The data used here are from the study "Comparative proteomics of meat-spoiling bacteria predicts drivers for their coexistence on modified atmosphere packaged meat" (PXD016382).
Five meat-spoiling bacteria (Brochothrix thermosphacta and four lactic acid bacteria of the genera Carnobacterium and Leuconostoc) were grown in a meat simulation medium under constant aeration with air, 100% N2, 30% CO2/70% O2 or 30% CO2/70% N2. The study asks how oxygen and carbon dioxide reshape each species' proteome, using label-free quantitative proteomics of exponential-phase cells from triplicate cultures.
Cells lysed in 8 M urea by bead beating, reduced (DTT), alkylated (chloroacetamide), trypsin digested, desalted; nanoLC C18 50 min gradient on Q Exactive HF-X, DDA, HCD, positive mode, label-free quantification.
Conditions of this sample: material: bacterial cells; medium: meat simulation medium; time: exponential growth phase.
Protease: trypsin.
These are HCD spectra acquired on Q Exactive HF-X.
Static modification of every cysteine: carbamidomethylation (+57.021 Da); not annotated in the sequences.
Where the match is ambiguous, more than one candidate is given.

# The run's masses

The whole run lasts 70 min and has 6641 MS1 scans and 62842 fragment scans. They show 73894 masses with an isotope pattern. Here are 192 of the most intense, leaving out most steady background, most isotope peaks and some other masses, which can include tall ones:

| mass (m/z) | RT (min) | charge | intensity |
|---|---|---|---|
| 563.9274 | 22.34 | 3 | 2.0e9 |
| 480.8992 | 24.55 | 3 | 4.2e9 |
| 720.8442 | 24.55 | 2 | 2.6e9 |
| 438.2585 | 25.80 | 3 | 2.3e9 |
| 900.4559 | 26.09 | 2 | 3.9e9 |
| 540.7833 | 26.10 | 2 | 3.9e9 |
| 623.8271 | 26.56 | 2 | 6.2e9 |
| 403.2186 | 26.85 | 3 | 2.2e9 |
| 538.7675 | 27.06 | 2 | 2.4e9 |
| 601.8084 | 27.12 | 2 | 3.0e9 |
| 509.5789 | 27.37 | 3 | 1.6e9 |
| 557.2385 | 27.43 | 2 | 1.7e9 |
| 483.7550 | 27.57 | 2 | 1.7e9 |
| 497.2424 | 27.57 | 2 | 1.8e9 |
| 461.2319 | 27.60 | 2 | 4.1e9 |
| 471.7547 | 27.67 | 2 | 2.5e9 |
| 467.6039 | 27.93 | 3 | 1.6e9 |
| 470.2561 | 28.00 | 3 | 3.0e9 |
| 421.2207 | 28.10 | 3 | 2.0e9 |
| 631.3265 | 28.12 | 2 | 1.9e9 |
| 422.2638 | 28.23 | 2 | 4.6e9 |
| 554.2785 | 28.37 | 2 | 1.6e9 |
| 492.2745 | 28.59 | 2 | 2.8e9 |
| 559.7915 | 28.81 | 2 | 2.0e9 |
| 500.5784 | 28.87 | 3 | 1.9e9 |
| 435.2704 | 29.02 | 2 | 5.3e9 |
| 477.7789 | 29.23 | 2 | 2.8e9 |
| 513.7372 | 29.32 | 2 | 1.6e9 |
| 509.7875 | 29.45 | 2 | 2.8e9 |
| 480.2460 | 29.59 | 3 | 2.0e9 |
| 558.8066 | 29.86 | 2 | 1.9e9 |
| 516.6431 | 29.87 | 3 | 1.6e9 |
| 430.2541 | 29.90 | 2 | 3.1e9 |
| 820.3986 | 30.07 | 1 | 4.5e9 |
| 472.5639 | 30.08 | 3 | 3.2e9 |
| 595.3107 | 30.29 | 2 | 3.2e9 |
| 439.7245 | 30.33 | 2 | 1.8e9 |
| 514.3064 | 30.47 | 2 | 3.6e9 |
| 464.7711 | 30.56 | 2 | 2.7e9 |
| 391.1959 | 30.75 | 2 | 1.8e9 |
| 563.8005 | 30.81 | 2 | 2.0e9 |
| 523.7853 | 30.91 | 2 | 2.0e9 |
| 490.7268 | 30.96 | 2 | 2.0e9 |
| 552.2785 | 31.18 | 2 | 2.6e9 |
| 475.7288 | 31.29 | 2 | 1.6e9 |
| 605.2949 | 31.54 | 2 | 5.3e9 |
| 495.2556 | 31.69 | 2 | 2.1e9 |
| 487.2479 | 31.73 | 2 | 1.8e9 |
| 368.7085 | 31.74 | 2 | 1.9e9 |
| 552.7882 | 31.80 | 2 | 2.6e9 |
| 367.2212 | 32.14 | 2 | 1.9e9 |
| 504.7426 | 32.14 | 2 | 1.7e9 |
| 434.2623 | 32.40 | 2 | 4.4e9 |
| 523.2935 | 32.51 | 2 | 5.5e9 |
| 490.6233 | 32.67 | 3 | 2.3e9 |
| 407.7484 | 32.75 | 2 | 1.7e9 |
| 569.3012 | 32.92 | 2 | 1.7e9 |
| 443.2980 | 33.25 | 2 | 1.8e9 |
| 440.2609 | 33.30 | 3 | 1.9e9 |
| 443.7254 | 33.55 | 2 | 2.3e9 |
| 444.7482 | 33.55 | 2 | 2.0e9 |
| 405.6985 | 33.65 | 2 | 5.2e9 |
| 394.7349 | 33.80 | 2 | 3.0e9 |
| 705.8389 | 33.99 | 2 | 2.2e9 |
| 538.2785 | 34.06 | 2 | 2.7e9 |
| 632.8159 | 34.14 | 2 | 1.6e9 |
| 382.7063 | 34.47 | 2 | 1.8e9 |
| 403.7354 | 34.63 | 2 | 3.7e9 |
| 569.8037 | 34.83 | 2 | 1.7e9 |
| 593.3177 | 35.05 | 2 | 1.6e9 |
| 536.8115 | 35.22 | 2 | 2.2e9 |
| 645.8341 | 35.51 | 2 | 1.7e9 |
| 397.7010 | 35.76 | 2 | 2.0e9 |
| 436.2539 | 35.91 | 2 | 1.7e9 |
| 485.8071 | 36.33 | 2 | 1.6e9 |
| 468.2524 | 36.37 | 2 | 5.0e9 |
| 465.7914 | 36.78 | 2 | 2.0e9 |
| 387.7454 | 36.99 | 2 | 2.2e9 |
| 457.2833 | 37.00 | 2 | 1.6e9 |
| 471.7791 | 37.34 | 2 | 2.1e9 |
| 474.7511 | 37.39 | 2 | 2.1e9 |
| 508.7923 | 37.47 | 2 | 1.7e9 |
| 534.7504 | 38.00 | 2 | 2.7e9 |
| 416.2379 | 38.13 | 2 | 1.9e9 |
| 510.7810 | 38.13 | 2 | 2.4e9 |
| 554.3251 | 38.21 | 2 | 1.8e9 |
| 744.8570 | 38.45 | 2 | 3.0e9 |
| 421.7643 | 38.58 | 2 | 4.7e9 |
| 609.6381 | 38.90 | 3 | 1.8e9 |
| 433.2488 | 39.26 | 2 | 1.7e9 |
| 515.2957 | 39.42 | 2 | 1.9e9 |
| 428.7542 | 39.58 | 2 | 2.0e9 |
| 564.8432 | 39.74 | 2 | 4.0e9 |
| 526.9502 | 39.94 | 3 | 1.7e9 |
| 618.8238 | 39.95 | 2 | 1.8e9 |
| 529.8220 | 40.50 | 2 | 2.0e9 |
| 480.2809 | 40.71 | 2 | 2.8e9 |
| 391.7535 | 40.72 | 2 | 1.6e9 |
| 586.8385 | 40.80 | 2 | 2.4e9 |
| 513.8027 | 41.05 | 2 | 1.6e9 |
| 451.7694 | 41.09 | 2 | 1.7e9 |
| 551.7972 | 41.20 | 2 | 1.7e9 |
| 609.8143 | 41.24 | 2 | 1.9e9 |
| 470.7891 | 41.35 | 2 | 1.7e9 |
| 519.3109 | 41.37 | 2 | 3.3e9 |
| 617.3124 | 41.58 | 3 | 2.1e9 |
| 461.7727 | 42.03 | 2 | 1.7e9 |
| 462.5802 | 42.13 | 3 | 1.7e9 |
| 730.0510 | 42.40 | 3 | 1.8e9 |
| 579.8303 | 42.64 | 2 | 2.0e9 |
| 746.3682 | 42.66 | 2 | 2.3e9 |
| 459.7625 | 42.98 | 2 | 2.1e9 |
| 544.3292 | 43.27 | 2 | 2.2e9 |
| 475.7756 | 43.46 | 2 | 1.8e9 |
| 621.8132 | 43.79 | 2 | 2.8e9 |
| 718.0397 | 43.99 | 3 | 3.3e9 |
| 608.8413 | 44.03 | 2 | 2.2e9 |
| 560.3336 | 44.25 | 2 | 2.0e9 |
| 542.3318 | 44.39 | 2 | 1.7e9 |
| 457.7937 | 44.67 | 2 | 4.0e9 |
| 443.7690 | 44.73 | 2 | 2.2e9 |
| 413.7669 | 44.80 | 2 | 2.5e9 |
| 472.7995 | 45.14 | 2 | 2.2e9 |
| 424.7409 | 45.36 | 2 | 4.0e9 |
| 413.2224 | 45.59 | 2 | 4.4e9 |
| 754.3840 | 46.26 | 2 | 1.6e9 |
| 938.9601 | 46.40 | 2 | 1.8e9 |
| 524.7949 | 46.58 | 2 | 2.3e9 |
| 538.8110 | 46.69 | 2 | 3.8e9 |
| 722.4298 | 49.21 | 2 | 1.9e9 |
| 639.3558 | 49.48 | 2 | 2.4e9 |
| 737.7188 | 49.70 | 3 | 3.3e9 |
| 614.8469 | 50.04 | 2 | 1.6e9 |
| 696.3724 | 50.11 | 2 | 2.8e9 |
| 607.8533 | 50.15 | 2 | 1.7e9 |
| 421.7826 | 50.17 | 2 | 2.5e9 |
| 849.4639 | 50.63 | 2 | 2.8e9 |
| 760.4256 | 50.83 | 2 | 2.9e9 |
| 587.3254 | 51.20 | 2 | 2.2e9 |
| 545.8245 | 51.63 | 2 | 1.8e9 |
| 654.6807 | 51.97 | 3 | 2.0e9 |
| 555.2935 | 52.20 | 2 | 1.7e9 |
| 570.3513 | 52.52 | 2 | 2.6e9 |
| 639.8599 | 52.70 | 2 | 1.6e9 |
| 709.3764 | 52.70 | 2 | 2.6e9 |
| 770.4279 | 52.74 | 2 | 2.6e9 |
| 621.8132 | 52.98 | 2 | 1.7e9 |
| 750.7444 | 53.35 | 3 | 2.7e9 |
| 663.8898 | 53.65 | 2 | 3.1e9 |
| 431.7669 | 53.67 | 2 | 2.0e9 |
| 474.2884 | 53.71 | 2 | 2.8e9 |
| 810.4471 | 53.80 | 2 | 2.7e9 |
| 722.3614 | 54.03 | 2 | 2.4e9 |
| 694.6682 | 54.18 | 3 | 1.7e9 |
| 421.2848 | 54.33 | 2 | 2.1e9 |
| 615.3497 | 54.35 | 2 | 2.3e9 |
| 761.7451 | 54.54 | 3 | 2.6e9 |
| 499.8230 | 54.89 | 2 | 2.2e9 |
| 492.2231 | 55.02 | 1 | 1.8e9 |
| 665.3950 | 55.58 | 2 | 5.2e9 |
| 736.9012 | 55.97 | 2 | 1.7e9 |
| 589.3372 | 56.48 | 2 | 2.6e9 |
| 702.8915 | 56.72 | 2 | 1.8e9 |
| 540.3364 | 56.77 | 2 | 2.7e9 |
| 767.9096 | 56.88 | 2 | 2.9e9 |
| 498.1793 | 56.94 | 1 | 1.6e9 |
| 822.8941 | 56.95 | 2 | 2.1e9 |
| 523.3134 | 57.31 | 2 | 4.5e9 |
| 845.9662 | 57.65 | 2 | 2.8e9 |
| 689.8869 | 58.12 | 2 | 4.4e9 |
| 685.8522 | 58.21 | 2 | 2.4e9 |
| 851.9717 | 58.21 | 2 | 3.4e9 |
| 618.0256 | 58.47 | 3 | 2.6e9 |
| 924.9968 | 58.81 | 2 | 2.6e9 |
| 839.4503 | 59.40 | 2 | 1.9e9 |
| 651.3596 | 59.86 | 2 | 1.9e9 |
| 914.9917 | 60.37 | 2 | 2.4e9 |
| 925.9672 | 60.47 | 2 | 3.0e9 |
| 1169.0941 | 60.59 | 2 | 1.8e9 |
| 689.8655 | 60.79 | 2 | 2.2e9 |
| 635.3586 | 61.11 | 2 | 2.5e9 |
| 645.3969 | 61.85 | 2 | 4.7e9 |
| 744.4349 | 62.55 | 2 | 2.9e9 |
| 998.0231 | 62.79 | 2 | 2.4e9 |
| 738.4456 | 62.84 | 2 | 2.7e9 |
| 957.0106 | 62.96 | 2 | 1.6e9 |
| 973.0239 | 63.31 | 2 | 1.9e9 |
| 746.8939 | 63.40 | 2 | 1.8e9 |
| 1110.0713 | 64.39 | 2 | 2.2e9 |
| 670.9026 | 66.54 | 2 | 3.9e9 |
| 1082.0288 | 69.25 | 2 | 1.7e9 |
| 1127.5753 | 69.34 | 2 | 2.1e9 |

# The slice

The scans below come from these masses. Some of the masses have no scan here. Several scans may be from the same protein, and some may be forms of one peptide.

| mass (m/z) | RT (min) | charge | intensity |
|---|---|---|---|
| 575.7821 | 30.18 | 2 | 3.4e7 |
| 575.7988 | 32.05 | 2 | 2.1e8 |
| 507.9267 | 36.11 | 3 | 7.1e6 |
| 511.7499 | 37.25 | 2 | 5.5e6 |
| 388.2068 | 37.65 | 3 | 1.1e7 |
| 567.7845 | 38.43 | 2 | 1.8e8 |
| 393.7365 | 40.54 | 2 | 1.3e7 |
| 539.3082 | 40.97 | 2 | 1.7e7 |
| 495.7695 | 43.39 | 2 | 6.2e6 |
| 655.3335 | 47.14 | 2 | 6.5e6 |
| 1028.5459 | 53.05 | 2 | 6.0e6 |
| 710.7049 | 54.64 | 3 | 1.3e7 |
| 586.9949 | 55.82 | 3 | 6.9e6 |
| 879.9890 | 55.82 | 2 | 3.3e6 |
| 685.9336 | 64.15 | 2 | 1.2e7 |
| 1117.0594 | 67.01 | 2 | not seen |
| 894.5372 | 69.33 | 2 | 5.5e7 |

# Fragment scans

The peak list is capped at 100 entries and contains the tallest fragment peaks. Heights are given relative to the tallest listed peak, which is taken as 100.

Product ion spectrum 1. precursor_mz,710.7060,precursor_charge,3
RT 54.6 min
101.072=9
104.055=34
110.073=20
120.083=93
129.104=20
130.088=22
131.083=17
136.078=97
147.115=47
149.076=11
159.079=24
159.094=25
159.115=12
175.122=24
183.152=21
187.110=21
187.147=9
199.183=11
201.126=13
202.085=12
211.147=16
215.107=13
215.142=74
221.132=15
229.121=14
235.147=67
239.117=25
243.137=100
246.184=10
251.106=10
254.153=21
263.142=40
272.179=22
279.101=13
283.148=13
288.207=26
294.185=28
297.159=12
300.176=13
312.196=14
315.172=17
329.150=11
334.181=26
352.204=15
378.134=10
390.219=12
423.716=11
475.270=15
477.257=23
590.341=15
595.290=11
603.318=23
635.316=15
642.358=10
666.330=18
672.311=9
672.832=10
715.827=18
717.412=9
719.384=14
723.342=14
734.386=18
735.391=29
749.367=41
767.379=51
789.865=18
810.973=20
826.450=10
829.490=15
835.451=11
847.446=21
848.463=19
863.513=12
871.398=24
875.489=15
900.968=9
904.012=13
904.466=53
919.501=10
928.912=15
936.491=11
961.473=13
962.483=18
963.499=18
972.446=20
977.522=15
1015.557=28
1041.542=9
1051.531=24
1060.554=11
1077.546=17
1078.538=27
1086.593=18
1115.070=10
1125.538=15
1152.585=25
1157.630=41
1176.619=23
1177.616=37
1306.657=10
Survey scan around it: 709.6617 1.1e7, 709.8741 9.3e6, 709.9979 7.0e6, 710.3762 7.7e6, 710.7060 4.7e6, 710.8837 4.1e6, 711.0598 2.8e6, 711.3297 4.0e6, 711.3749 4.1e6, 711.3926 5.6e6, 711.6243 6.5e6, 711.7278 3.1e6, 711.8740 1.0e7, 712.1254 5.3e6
Interpretation: THLQDATPLTFGQEISGWK isolated at M+1
Confidence: very strong
Assigned peaks: y1 +K 147.12, y3 +GW 390.22, y4 +S 477.26, y5 +I 590.34, y6 +E 719.38, y7 +Q 847.45, y8 +G 904.47, y9 +F 1051.53, y10 +T 1152.59, b2 +TH 239.12, b3 +L 352.20, b5 +QD 595.29, b6 +A 666.33, b7 +T 767.38, b9 +PL 977.52, y1-18 129.10, y1-17 130.09, b7-18 749.37, b8-18^2 423.72, b10-18 1060.55, int. TPL-18 294.19, int. TPL 312.20, immonium Q 101.07, immonium H 110.07, immonium F 120.08, immonium W 159.09

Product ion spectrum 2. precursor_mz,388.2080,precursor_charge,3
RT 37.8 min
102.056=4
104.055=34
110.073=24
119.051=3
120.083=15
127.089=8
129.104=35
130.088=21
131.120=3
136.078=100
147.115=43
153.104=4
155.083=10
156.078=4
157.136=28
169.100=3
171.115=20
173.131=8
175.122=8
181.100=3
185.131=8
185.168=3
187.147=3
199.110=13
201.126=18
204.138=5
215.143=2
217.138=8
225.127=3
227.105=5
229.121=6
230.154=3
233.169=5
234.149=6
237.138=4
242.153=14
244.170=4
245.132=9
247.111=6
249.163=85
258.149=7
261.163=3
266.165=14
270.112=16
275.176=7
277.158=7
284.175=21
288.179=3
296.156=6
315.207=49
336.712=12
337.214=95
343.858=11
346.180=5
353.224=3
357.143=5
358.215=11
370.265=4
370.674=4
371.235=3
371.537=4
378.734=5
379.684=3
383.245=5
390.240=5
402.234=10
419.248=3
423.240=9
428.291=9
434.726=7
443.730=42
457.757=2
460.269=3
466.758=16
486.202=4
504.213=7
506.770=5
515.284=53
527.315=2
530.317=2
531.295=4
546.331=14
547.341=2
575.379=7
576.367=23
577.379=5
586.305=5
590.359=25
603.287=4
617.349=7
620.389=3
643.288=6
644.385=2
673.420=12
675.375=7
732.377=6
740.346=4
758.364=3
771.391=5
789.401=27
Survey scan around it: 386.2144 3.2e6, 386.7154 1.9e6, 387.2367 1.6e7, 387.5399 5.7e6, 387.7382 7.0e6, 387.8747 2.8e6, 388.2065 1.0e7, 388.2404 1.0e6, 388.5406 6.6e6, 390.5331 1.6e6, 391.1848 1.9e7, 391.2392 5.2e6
Interpretation: YIPGDSFVHK
Confidence: very strong
Assigned peaks: y1 +K 147.12, y2 +H 284.18, y3 +V 383.25, y4 +F 530.32, y5 +S 617.35, y6 +D 732.38, y7 +G 789.40, y8^2 +P 443.73, y8^3 296.16, b2 +YI 277.16, y1-18 129.10, y1-17 130.09, y2-18 266.17, y7-18 771.39, y8-18^2 434.73, a2 249.16, int. PGD 270.11, int. PGDS 357.14, int. PGDSF 504.21, int. PGDSFV 603.29, immonium H 110.07, immonium F 120.08, immonium Y 136.08

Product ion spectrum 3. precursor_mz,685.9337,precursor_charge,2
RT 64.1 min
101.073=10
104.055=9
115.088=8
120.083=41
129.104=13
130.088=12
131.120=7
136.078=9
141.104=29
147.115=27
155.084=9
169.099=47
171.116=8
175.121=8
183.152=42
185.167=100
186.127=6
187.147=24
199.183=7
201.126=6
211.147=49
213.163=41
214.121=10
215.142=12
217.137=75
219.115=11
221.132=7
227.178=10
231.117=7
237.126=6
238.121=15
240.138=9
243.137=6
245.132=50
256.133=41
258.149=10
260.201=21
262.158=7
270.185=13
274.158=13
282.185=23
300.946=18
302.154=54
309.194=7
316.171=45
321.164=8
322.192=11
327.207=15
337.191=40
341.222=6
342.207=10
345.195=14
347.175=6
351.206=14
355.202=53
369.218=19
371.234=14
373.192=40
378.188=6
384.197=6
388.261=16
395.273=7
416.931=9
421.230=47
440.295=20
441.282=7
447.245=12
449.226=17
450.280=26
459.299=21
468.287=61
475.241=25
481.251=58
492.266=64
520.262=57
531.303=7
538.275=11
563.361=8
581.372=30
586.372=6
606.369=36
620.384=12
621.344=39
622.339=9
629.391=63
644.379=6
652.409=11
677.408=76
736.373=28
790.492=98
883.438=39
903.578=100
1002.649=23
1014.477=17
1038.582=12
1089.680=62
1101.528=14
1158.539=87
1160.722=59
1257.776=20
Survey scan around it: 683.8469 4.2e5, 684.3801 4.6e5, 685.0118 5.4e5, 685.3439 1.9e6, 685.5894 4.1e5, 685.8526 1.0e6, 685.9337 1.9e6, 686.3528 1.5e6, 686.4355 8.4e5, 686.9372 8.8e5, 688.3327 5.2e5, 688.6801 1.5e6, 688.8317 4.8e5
Interpretation: IPASVILAFAQLK
Confidence: very strong
Assigned peaks: y1 +K 147.12, y2 +L 260.20, y3 +Q 388.26, y4 +A 459.30, y5 +F 606.37, y6 +A 677.41, y7 +L 790.49, y8 +I 903.58, y9 +V 1002.65, y10 +S 1089.68, y11 +A 1160.72, y12 +P 1257.78, y12^2 629.39, b2 +IP 211.15, b3 +A 282.19, b4 +S 369.22, b5 +V 468.29, b6 +I 581.37, y1-18 129.10, y1-17 130.09, y3-17 371.23, y12-18^2 620.38, b4-18 351.21, b5-18 450.28, b6-18 563.36, a2 183.15, a4 341.22, a5 440.30, int. PAS-18 238.12, int. ASV-18 240.14, int. PAS 256.13, int. ASV 258.15, int. FAQ 347.18, int. PASV 355.20, immonium Q 101.07, immonium F 120.08
Further peaks fit a co-eluting peptide: VLGSMFDGIEFR [z=2] - y1 175.12, b2 213.16, b3 270.19, y2 322.19, y5 621.34, y6 736.37, y7 883.44, y10 1158.54

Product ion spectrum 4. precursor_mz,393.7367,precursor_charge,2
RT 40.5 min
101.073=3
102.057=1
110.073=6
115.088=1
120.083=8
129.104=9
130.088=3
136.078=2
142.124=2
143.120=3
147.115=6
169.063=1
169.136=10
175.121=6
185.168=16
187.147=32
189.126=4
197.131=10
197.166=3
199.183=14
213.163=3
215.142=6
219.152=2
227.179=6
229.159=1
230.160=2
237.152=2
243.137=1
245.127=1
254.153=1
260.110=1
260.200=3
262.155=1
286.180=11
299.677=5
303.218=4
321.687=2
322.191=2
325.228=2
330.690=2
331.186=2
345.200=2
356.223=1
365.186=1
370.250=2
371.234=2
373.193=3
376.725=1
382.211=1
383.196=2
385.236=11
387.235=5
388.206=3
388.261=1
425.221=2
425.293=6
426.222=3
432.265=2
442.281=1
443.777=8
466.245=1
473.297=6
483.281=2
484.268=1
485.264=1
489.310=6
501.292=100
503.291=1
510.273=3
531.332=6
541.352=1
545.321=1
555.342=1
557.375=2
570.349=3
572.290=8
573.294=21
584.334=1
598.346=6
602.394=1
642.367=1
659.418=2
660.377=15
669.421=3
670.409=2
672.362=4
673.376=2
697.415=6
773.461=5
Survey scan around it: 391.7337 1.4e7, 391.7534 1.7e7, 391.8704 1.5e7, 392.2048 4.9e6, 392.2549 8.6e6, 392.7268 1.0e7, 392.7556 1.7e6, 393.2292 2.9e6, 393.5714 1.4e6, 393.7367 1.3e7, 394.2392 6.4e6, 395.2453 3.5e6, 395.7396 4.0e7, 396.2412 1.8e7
Interpretation: KMAGIPVA
Confidence: very strong
Assigned peaks: y2 +VA 189.13, y3 +P 286.18, b3 +KMA 331.19, b4 +G 388.21, b5 +I 501.29, b6 +P 598.35, b6^2 299.68, b7 +V 697.42, b5-18 483.28, b5-17 484.27, a5 473.30, a6 570.35, a7 669.42, int. MAG 260.11, int. MAGI 373.19

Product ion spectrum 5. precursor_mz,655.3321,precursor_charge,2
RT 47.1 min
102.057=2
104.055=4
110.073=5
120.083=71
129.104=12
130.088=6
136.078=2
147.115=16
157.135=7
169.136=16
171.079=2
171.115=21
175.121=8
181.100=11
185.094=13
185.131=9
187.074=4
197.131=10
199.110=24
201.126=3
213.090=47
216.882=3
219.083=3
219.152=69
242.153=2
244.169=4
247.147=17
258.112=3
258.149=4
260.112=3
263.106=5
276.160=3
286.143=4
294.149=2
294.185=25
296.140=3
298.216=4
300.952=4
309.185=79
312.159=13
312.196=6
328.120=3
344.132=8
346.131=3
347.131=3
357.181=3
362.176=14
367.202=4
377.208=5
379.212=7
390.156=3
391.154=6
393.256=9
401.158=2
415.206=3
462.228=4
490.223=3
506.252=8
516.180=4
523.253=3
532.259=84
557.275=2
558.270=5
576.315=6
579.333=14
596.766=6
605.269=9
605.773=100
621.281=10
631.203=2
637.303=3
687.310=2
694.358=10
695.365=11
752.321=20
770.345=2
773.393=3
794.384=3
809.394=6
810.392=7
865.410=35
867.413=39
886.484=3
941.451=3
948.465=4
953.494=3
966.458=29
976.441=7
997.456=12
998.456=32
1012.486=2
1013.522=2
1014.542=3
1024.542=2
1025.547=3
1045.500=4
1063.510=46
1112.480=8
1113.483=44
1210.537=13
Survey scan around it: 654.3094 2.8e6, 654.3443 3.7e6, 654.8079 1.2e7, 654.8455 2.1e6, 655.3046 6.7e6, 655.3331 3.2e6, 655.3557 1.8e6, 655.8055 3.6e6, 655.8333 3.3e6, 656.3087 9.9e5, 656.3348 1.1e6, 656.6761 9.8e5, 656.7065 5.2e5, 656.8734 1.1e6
Interpretation: FVPTLMDETEK
Confidence: very strong
Assigned peaks: y1 +K 147.12, y2 +E 276.16, y3 +T 377.21, y4 +E 506.25, y5 +D 621.28, y6 +M 752.32, y7 +L 865.41, y8 +T 966.46, y9 +P 1063.51, y9^2 532.26, b2 +FV 247.15, y1-18 129.10, y1-17 130.09, y2-18 258.15, y9-18 1045.50, y9-18^2 523.25, a2 219.15, int. PTL-18 294.19, int. PTL 312.20, int. DET-18 328.12, int. DET 346.13, int. PTLMD 558.27, int. PTLMDE 687.31, immonium E 102.06, immonium M 104.06, immonium F 120.08

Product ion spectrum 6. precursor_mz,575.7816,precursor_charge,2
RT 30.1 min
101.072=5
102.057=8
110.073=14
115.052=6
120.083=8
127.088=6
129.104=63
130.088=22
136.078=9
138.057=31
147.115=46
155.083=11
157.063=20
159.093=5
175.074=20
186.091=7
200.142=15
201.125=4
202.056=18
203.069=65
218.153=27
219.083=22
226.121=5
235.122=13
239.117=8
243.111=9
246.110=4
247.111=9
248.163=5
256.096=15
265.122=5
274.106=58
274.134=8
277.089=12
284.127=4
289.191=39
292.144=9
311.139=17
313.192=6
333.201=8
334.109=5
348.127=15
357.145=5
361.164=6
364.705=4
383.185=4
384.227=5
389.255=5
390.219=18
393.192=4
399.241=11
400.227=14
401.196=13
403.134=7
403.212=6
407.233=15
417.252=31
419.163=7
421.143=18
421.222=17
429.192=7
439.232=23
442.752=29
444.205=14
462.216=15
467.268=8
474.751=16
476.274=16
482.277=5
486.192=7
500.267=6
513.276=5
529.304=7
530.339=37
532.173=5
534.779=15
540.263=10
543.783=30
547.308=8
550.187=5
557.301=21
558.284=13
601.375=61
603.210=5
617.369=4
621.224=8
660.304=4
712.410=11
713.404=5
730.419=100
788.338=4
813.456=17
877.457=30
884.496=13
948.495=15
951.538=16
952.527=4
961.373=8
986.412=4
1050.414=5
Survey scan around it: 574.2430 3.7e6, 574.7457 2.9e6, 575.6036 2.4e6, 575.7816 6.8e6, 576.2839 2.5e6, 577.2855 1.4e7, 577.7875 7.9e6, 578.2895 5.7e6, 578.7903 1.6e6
Interpretation: SDAM(+15.99)EAIQAAK
Confidence: very strong
Assigned peaks: y1 +K 147.12, y2 +A 218.15, y3 +A 289.19, y4 +Q 417.25, y5 +I 530.34, y6 +A 601.38, y7 +E 730.42, y8 +M(+15.99) 877.46, y8^2 439.23, y9 +A 948.50, y9^2 474.75, b2 +SD 203.07, b3 +A 274.11, b4 +M(+15.99) 421.14, b5 +E 550.19, b6 +A 621.22, y1-18 129.10, y1-17 130.09, y2-18 200.14, y2-17 201.13, y4-18 399.24, y4-17 400.23, y7-18 712.41, y8-64 813.46, y8-64^2 407.23, y9-64 884.50, y9-64^2 442.75, b3-18 256.10, b4-64 357.15, b4-18 403.13, b5-64 486.19, b5-18 532.17, a2 175.07, a3 246.11, precursor-64^2 543.78, int. AM(+15.99) 219.08, int. M(+15.99)E 277.09, int. AIQ 313.19, int. DAM(+15.99) 334.11, int. AM(+15.99)E 348.13, int. AIQA 384.23, int. AM(+15.99)EA 419.16, immonium Q 101.07, immonium E 102.06

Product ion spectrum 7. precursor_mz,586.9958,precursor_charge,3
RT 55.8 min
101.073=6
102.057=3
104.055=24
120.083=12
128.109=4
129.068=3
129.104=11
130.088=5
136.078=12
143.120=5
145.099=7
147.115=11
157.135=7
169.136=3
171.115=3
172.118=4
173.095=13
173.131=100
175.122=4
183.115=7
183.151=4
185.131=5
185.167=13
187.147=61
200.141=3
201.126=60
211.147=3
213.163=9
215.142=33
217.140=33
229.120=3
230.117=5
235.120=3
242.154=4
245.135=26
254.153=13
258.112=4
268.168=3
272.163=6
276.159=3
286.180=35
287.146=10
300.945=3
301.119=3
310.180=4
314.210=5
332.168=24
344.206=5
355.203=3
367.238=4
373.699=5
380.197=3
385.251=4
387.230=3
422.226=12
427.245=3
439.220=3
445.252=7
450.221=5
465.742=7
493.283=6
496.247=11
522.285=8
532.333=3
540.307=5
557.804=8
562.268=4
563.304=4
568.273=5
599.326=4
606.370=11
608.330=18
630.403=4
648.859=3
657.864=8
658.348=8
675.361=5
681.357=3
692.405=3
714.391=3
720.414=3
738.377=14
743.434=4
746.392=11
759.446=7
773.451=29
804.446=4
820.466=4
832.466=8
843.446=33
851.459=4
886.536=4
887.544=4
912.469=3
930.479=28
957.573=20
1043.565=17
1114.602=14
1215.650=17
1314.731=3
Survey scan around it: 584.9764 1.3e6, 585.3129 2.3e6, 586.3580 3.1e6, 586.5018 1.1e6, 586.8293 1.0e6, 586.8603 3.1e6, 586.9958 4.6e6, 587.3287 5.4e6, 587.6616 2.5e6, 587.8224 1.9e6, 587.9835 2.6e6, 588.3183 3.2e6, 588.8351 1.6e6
Interpretation: SLMLVTALSPHIGYEK
Confidence: very strong
Assigned peaks: y1 +K 147.12, y2 +E 276.16, y3 +Y 439.22, y4 +G 496.25, y6 +HI 746.39, y6^2 373.70, y7 +P 843.45, y7^2 422.23, y8 +S 930.48, y8^2 465.74, y9 +L 1043.57, y9^2 522.29, y10 +A 1114.60, y10^2 557.80, y11 +T 1215.65, y11^2 608.33, y12 +V 1314.73, y12^2 657.86, b2 +SL 201.13, b3 +M 332.17, b4 +L 445.25, y1-18 129.10, y1-17 130.09, y8-18 912.47, y11-18^2 599.33, y12-18^2 648.86, b2-18 183.12, b4-18 427.25, a2 173.13, int. IG-28 143.12, int. TA-28 145.10, int. AL-28 157.14, int. IG 171.12, int. TA 173.10, int. AL 185.13, int. LV-28 185.17, int. LV 213.16, int. LM-28 217.14, int. PH 235.12, int. LM 245.14, int. VTA-18 254.15, int. TAL-18 268.17, int. VTA 272.16, int. TAL 286.18, int. LVT 314.21, int. MLV 344.21, int. LVTA 385.25, immonium E 102.06, immonium M 104.06, immonium Y 136.08

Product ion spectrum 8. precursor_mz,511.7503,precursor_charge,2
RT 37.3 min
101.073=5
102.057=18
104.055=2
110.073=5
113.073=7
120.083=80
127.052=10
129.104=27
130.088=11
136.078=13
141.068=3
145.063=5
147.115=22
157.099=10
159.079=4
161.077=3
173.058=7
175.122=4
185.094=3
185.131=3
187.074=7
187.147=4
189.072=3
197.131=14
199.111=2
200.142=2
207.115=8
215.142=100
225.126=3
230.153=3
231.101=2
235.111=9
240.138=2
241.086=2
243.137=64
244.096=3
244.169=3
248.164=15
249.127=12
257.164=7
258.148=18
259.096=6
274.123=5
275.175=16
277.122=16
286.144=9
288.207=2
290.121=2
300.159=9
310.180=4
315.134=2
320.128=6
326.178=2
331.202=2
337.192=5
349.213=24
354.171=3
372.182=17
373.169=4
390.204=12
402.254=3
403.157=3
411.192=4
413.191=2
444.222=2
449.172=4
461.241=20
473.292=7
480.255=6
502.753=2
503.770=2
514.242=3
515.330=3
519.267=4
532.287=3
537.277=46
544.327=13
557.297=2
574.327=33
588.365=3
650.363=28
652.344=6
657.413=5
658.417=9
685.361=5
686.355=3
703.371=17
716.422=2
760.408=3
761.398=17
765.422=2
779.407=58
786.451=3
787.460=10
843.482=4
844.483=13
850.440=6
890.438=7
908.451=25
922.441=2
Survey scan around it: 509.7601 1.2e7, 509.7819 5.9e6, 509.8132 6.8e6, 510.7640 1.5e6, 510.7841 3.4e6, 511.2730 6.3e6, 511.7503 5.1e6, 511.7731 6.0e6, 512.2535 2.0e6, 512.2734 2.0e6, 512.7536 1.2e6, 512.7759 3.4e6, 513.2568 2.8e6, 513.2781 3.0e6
Interpretation: GDFELADQK
Confidence: very strong
Assigned peaks: y1 +K 147.12, y2 +Q 275.18, y3 +D 390.20, y4 +A 461.24, y5 +L 574.33, y6 +E 703.37, y7 +F 850.44, b2 +GD 173.06, b3 +F 320.13, b4 +E 449.17, y1-18 129.10, y1-17 130.09, y2-18 257.16, y2-17 258.15, y5-17 557.30, y6-18 685.36, a2 145.06, int. LAD 300.16, int. ADQ 315.13, immonium Q 101.07, immonium E 102.06, immonium F 120.08
Further peaks fit a co-eluting peptide: LEEIGMTTK [z=2] - b2 243.14, y2 248.16, y3 349.21, b3 372.18, y4 480.26, y5 537.28, y6 650.36, y7 779.41, y8 908.45

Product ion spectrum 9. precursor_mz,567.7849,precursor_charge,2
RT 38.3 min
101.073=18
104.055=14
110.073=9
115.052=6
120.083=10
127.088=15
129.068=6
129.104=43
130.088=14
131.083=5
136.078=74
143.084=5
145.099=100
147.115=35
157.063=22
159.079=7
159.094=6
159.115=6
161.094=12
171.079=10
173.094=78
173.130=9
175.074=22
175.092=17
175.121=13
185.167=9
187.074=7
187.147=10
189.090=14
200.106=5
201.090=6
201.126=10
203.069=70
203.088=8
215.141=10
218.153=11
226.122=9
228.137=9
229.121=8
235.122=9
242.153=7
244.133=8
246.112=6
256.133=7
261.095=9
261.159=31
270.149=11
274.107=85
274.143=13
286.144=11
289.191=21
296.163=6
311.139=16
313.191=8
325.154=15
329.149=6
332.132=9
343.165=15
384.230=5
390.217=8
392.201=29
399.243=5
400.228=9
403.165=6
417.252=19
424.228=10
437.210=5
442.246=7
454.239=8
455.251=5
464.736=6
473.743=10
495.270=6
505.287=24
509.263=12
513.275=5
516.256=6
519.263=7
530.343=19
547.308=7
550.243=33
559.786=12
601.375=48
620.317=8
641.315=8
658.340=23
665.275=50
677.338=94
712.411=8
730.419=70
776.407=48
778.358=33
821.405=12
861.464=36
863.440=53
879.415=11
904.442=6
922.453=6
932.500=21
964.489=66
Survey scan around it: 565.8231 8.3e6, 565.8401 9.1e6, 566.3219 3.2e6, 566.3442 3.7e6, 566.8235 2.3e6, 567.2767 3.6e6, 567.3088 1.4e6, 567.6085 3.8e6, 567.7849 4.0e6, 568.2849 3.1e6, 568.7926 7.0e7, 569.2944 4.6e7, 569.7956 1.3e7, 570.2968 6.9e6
Against scan 6, this peptide measures about 15.99 Da lighter. The peaks in common include that scan's b2, b3, y1, y2, y3, y4, y6 and y7. Moved by the same mass: scan 6's y8 to 861.46, y9 to 932.50.
Interpretation: SDAMEAIQAAK
Confidence: very strong
Assigned peaks: y1 +K 147.12, y2 +A 218.15, y3 +A 289.19, y4 +Q 417.25, y6 +AI 601.38, y7 +E 730.42, y8 +M 861.46, y9 +A 932.50, b2 +SD 203.07, b3 +A 274.11, y1-18 129.10, y1-17 130.09, y2-17 201.13, y4-18 399.24, y4-17 400.23, y7-18 712.41, a2 175.07, a3 246.11, int. AIQ 313.19, int. AME 332.13, int. AIQA 384.23, immonium Q 101.07, immonium M 104.06

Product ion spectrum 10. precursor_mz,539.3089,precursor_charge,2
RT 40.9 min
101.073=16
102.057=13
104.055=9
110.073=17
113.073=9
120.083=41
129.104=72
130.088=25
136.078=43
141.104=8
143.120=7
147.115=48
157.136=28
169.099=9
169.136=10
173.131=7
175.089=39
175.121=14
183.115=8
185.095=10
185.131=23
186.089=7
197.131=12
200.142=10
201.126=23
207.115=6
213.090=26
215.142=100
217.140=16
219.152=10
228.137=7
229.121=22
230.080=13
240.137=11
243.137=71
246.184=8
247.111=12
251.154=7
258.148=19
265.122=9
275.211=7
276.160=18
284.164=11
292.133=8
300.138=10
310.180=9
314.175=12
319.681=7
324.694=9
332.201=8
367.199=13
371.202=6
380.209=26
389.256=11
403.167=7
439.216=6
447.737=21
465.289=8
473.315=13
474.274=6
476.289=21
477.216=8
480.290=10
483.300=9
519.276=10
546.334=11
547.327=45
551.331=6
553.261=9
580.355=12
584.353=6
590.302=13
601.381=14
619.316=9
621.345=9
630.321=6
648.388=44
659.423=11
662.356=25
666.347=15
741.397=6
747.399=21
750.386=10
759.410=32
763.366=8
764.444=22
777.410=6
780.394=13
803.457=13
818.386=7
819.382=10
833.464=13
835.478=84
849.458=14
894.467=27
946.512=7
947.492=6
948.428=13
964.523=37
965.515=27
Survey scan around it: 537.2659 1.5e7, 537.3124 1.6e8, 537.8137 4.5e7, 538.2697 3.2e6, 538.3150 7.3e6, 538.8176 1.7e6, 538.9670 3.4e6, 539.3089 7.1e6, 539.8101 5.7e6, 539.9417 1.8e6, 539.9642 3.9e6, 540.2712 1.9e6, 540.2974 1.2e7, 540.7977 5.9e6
Interpretation: IEAYQNLVK
Confidence: very strong
Assigned peaks: y1 +K 147.12, y2 +V 246.18, y4 +NL 473.32, y5 +Q 601.38, y6 +Y 764.44, y7 +A 835.48, y8 +E 964.52, b2 +IE 243.14, b3 +A 314.18, y1-18 129.10, y1-17 130.09, y5-17 584.35, y8-18 946.51, y8-17 947.49, a2 215.14, int. AYQN 477.22, immonium Q 101.07, immonium E 102.06, immonium Y 136.08

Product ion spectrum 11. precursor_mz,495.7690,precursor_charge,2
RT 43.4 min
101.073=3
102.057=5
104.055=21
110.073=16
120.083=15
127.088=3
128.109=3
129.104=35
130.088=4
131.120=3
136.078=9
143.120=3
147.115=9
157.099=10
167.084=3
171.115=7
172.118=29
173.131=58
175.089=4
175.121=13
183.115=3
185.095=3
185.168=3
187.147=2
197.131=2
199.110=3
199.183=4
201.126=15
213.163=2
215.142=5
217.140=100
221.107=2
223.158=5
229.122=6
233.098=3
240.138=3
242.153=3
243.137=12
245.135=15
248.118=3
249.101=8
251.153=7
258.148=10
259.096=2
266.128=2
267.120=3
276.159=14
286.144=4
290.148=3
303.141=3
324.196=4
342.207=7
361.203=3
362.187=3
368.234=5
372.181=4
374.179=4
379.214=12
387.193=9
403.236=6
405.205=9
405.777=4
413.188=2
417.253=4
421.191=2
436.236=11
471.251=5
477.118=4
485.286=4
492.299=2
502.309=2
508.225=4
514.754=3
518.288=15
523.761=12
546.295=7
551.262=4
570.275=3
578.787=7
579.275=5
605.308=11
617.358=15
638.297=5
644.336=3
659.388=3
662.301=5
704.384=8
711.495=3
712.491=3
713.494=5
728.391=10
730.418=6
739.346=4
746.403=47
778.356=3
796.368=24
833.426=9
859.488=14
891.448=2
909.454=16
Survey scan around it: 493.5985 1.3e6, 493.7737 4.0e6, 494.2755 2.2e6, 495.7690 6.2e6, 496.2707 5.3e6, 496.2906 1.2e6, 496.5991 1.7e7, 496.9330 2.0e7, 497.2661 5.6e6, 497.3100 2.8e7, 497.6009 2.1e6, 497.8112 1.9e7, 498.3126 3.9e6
Interpretation: MIEVLEEK
Confidence: very strong
Assigned peaks: y1 +K 147.12, y2 +E 276.16, y3 +E 405.21, y4 +L 518.29, y5 +V 617.36, y6 +E 746.40, y7 +I 859.49, b2 +MI 245.14, b3 +E 374.18, y1-18 129.10, y1-17 130.09, y2-18 258.15, y3-18 387.19, y6-18 728.39, a2 217.14, int. IEV-18 324.20, int. IEV 342.21, int. LEE 372.18, int. EVLE 471.25, immonium E 102.06, immonium M 104.06
Further peaks fit a co-eluting peptide: SLIQHLGTSDFNR [z=3] - y1 175.12, b2 201.13, y3 436.24, y4 551.26, y5 638.30, y6 739.35, y7 796.37, y8 909.45

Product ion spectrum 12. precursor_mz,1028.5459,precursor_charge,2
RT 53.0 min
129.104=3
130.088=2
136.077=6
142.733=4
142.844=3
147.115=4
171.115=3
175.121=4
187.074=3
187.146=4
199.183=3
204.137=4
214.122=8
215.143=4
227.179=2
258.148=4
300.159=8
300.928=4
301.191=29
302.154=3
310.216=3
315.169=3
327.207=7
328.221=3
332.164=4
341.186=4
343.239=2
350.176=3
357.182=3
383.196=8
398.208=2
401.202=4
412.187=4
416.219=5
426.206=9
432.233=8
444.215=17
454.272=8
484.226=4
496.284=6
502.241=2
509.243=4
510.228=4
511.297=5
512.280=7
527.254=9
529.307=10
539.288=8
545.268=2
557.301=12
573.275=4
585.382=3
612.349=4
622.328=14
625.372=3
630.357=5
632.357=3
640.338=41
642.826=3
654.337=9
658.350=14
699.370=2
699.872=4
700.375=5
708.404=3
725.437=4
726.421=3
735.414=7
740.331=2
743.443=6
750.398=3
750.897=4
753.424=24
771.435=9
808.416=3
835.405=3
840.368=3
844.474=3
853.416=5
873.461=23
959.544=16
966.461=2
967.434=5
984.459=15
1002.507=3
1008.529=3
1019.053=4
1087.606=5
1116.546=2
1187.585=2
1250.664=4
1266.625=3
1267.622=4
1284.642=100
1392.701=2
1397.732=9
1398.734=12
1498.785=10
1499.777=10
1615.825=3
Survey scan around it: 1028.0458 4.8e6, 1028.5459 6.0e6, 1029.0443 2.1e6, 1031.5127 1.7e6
Interpretation: SGIGEITIPANEPGSSIMPGK isolated at M+1
Confidence: strong
Assigned peaks: y1 +K 147.12, y2 +G 204.14, y3 +P 301.19, y4 +M 432.23, y6 +SI 632.36, y9 +PGS 873.46, y10 +E 1002.51, y11 +N 1116.55, y12 +A 1187.59, y13 +P 1284.64, y13^2 642.83, y14 +I 1397.73, y14^2 699.37, y15 +T 1498.79, b3 +SGI 258.15, b4 +G 315.17, b5 +E 444.22, b6 +I 557.30, b7 +T 658.35, b8 +I 771.44, y1-18 129.10, y1-17 130.09, y13-18 1266.63, y13-17 1267.62, b5-18 426.21, b6-18 539.29, b7-18 640.34, b8-18 753.42, a5 416.22, a6 529.31, a7 630.36, a8 743.44, int. GI 171.12, int. GE 187.07, int. IT-28 187.15, int. IT 215.14, int. IGE 300.16, int. GIGE 357.18, int. PANE 412.19, int. PANEP 509.24, int. PGSSIM 573.28, y14^2 isotope 699.87, y14^2 2nd isotope 700.38, y14 isotope 1398.73, y15 isotope 1499.78

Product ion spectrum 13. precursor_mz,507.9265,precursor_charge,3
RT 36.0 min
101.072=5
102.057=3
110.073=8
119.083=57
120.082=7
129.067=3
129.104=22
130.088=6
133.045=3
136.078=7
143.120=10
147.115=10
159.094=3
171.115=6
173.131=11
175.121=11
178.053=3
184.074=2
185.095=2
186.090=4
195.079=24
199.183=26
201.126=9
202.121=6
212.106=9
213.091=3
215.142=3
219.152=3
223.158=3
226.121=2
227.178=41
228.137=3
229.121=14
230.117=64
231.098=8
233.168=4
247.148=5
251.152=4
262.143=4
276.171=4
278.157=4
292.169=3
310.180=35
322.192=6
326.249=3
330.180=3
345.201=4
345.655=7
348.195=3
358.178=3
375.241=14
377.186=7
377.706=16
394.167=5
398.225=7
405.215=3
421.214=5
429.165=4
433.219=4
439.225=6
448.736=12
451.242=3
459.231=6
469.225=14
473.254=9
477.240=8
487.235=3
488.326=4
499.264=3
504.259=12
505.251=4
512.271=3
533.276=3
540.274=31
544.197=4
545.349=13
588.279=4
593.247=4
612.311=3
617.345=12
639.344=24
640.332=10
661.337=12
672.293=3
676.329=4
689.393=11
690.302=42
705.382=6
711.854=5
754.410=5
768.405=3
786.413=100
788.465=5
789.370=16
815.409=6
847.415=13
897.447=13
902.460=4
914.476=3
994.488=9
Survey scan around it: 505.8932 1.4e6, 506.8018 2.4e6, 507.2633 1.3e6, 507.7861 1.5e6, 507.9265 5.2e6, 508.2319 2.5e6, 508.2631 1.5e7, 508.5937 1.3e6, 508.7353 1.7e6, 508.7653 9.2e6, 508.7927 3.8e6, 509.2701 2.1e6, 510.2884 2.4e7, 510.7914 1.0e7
Interpretation: VANDKFWGAQTER
Confidence: strong
Assigned peaks: y1 +R 175.12, y3 +TE 405.22, y4 +Q 533.28, y6 +GA 661.34, y7 +W 847.42, y8 +F 994.49, y11^2 +NDK 676.33, y12^2 +A 711.85, b2 +VA 171.12, a2 143.12, immonium Q 101.07, immonium E 102.06, immonium F 120.08, immonium W 159.09
Further peaks fit a co-eluting peptide: TQFVTEYK [z=2] - y1 147.12, b2 230.12, y2 310.18, b3 377.19, y3 439.23, y4 540.27, y5 639.34, y6 786.41, y7 914.48

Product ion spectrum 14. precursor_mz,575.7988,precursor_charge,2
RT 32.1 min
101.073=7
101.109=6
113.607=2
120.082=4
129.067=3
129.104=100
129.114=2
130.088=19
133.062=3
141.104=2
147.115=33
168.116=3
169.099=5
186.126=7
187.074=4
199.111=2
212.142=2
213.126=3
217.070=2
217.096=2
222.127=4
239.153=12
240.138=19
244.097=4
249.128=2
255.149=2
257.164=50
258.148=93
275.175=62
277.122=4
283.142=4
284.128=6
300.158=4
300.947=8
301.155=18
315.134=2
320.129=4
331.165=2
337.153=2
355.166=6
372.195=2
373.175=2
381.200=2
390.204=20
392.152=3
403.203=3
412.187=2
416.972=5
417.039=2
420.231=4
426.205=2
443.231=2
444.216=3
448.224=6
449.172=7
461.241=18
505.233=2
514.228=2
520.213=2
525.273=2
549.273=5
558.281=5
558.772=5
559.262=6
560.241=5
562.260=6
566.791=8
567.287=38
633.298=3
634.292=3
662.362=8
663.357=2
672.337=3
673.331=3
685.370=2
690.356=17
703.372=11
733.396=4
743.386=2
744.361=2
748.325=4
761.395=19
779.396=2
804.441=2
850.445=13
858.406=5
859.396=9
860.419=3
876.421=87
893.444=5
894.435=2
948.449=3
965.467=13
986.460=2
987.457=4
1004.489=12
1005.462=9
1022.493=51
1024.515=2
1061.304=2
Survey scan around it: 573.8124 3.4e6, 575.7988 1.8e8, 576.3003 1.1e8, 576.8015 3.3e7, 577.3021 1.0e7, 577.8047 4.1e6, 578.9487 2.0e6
Against scan 8, the neutral mass is about 128.10 Da heavier. Recurring here: that scan's y1, y2, y3, y4, y6 and y7. Shifted by that mass: scan 8's b2 to 301.16 (b3 here), b3 to 448.22 (b4 here).
Interpretation: KGDFELADQK
Confidence: very strong
Assigned peaks: y1 +K 147.12, y2 +Q 275.18, y3 +D 390.20, y4 +A 461.24, y6 +EL 703.37, y7 +F 850.45, y8 +D 965.47, y9 +G 1022.49, b2 +KG 186.13, b3 +D 301.16, b4 +F 448.22, b6 +EL 690.36, b7 +A 761.40, b7^2 381.20, b8 +D 876.42, b9 +Q 1004.49, y1-18 129.10, y1-17 130.09, y2-18 257.16, y2-17 258.15, y3-18 372.20, y3-17 373.18, y4-18 443.23, y4-17 444.22, y8-17 948.45, y9-17 1005.46, b2-18 168.12, b2-17 169.10, b3-18 283.14, b3-17 284.13, b5-18 559.26, b5-17 560.24, b6-17 673.33, b7-18 743.39, b7-17 744.36, b8-18 858.41, b8-17 859.40, b9-17 987.46, a1 101.11, a4 420.23, a6 662.36, a7 733.40, precursor-18^2 566.79, precursor-17^2 567.29, int. AD 187.07, int. DQ 244.10, int. FE-28 249.13, int. FE 277.12, int. LAD 300.16, int. ADQ 315.13, int. GDF 320.13, int. DFE 392.15, int. GDFE 449.17, int. DFEL 505.23, immonium Q 101.07, immonium F 120.08

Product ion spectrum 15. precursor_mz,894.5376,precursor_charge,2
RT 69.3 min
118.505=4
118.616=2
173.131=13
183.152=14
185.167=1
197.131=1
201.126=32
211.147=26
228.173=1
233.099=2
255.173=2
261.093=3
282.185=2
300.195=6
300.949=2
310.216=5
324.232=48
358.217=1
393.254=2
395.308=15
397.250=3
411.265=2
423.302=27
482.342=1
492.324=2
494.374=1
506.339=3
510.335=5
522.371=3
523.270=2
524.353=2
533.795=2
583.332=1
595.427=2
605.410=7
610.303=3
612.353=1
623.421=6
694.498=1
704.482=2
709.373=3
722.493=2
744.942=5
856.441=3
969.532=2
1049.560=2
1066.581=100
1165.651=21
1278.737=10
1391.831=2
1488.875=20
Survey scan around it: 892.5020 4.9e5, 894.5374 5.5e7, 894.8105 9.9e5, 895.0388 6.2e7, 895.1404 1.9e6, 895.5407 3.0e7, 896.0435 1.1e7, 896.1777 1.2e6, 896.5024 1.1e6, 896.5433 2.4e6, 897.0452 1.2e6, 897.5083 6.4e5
Interpretation: SIVPLLVPLFVSSFNR
Confidence: very strong
Assigned peaks: y4 523.27, y5 +S 610.30, y6 +V 709.37, y7 +F 856.44, y8 +L 969.53, y9 +P 1066.58, y9^2 533.80, y10 +V 1165.65, y10^2 583.33, y11 +L 1278.74, y12 +L 1391.83, y13 +P 1488.88, y13^2 744.94, b2 +SI 201.13, b3 +V 300.20, b4 +P 397.25, b5 +L 510.34, b6 +L 623.42, b7 +V 722.49, y9-17 1049.56, b3-18 282.19, b5-18 492.32, b6-18 605.41, b7-18 704.48, a2 173.13, a5 482.34, a6 595.43, a7 694.50, int. PL-28 183.15, int. VP 197.13, int. PL 211.15, int. IVP 310.22, int. PLL 324.23, int. PLF 358.22, int. IVPL 423.30

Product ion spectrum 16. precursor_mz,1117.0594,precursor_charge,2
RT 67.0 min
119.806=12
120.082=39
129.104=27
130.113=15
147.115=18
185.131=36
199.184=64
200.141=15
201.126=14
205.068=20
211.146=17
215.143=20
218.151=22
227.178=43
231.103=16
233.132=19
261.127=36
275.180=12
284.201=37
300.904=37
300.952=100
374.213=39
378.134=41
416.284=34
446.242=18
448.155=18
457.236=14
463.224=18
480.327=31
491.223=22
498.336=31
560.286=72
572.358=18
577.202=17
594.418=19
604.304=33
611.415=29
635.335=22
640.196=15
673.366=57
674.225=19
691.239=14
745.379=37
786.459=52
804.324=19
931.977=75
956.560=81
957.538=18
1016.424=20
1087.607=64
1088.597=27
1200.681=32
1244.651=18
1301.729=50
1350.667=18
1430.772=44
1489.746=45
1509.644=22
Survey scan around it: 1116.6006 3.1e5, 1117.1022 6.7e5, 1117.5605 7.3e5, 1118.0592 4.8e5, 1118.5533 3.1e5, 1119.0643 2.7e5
Interpretation: MADQEN(+0.98)LETIMGLIINGGNAK
Confidence: moderate
Alternative assignments: MADQ(+0.98)ENLETIMGLIINGGNAK (very weak)
Assigned peaks for the leading candidate: y1 +K 147.12, y2 +A 218.15, y5 +GGN 446.24, y6 +N 560.29, y7 +I 673.37, y8 +I 786.46, y10 +GL 956.56, y11 +M 1087.61, y12 +I 1200.68, y13 +T 1301.73, y14 +E 1430.77, y1-18 129.10, y2-18 200.14, y2-17 201.13, int. GLI 284.20

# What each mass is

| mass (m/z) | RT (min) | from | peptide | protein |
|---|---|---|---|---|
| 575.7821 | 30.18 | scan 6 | SDAM(+15.99)EAIQAAK | PTS lactose/cellobiose transporter subunit IIA (A0AAW9K2G7) |
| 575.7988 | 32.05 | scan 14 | KGDFELADQK | PTS lactose/cellobiose transporter subunit IIA (A0AAW9K2G7) |
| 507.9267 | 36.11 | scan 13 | VANDKFWGAQTER | fumC |
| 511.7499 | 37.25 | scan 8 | GDFELADQK | PTS lactose/cellobiose transporter subunit IIA (A0AAW9K2G7) |
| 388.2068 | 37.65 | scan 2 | YIPGDSFVHK | ecfT |
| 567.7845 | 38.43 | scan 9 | SDAMEAIQAAK | PTS lactose/cellobiose transporter subunit IIA (A0AAW9K2G7) |
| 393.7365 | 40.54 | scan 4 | KMAGIPVA | PTS lactose/cellobiose transporter subunit IIA (A0AAW9K2G7) |
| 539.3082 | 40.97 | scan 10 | IEAYQNLVK | fumC |
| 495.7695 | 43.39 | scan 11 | MIEVLEEK | fumC |
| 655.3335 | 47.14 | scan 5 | FVPTLMDETEK | ecfT |
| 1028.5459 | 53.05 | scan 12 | SGIGEITIPANEPGSSIMPGK isolated at M+1 | fumC |
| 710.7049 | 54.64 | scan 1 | THLQDATPLTFGQEISGWK isolated at M+1 | fumC |
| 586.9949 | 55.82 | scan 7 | SLMLVTALSPHIGYEK | fumC |
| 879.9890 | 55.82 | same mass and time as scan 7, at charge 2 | SLMLVTALSPHIGYEK | fumC |
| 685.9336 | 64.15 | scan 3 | IPASVILAFAQLK | fumC |
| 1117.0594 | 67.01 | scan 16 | MADQEN(+0.98)LETIMGLIINGGNAK (uncertain) | a variant or close relative of PTS lactose/cellobiose transporter subunit IIA (A0AAW9K2G7) |
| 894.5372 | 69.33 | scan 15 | SIVPLLVPLFVSSFNR | ecfT |

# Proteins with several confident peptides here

- Scans 1, 3, 7, 10, 11, 12 and 13: 7 peptides of Fumarate hydratase class II (fumC, A0AAW9KD45). These scans cover residues 20-32, 44-56, 168-184, 188-206, 305-325 and 406-421 of its 461 residues.
- Scans 2, 5 and 15: 3 peptides of Energy-coupling factor transporter transmembrane protein EcfT (ecfT, A0AAW9JV14). These scans cover residues 10-19, 167-177 and 200-215 of its 265 residues.
- Scans 4, 6, 8, 9, 14 and 16: 5 peptides of PTS lactose/cellobiose transporter subunit IIA (RAK27_08295, A0AAW9K2G7) or of its close relatives.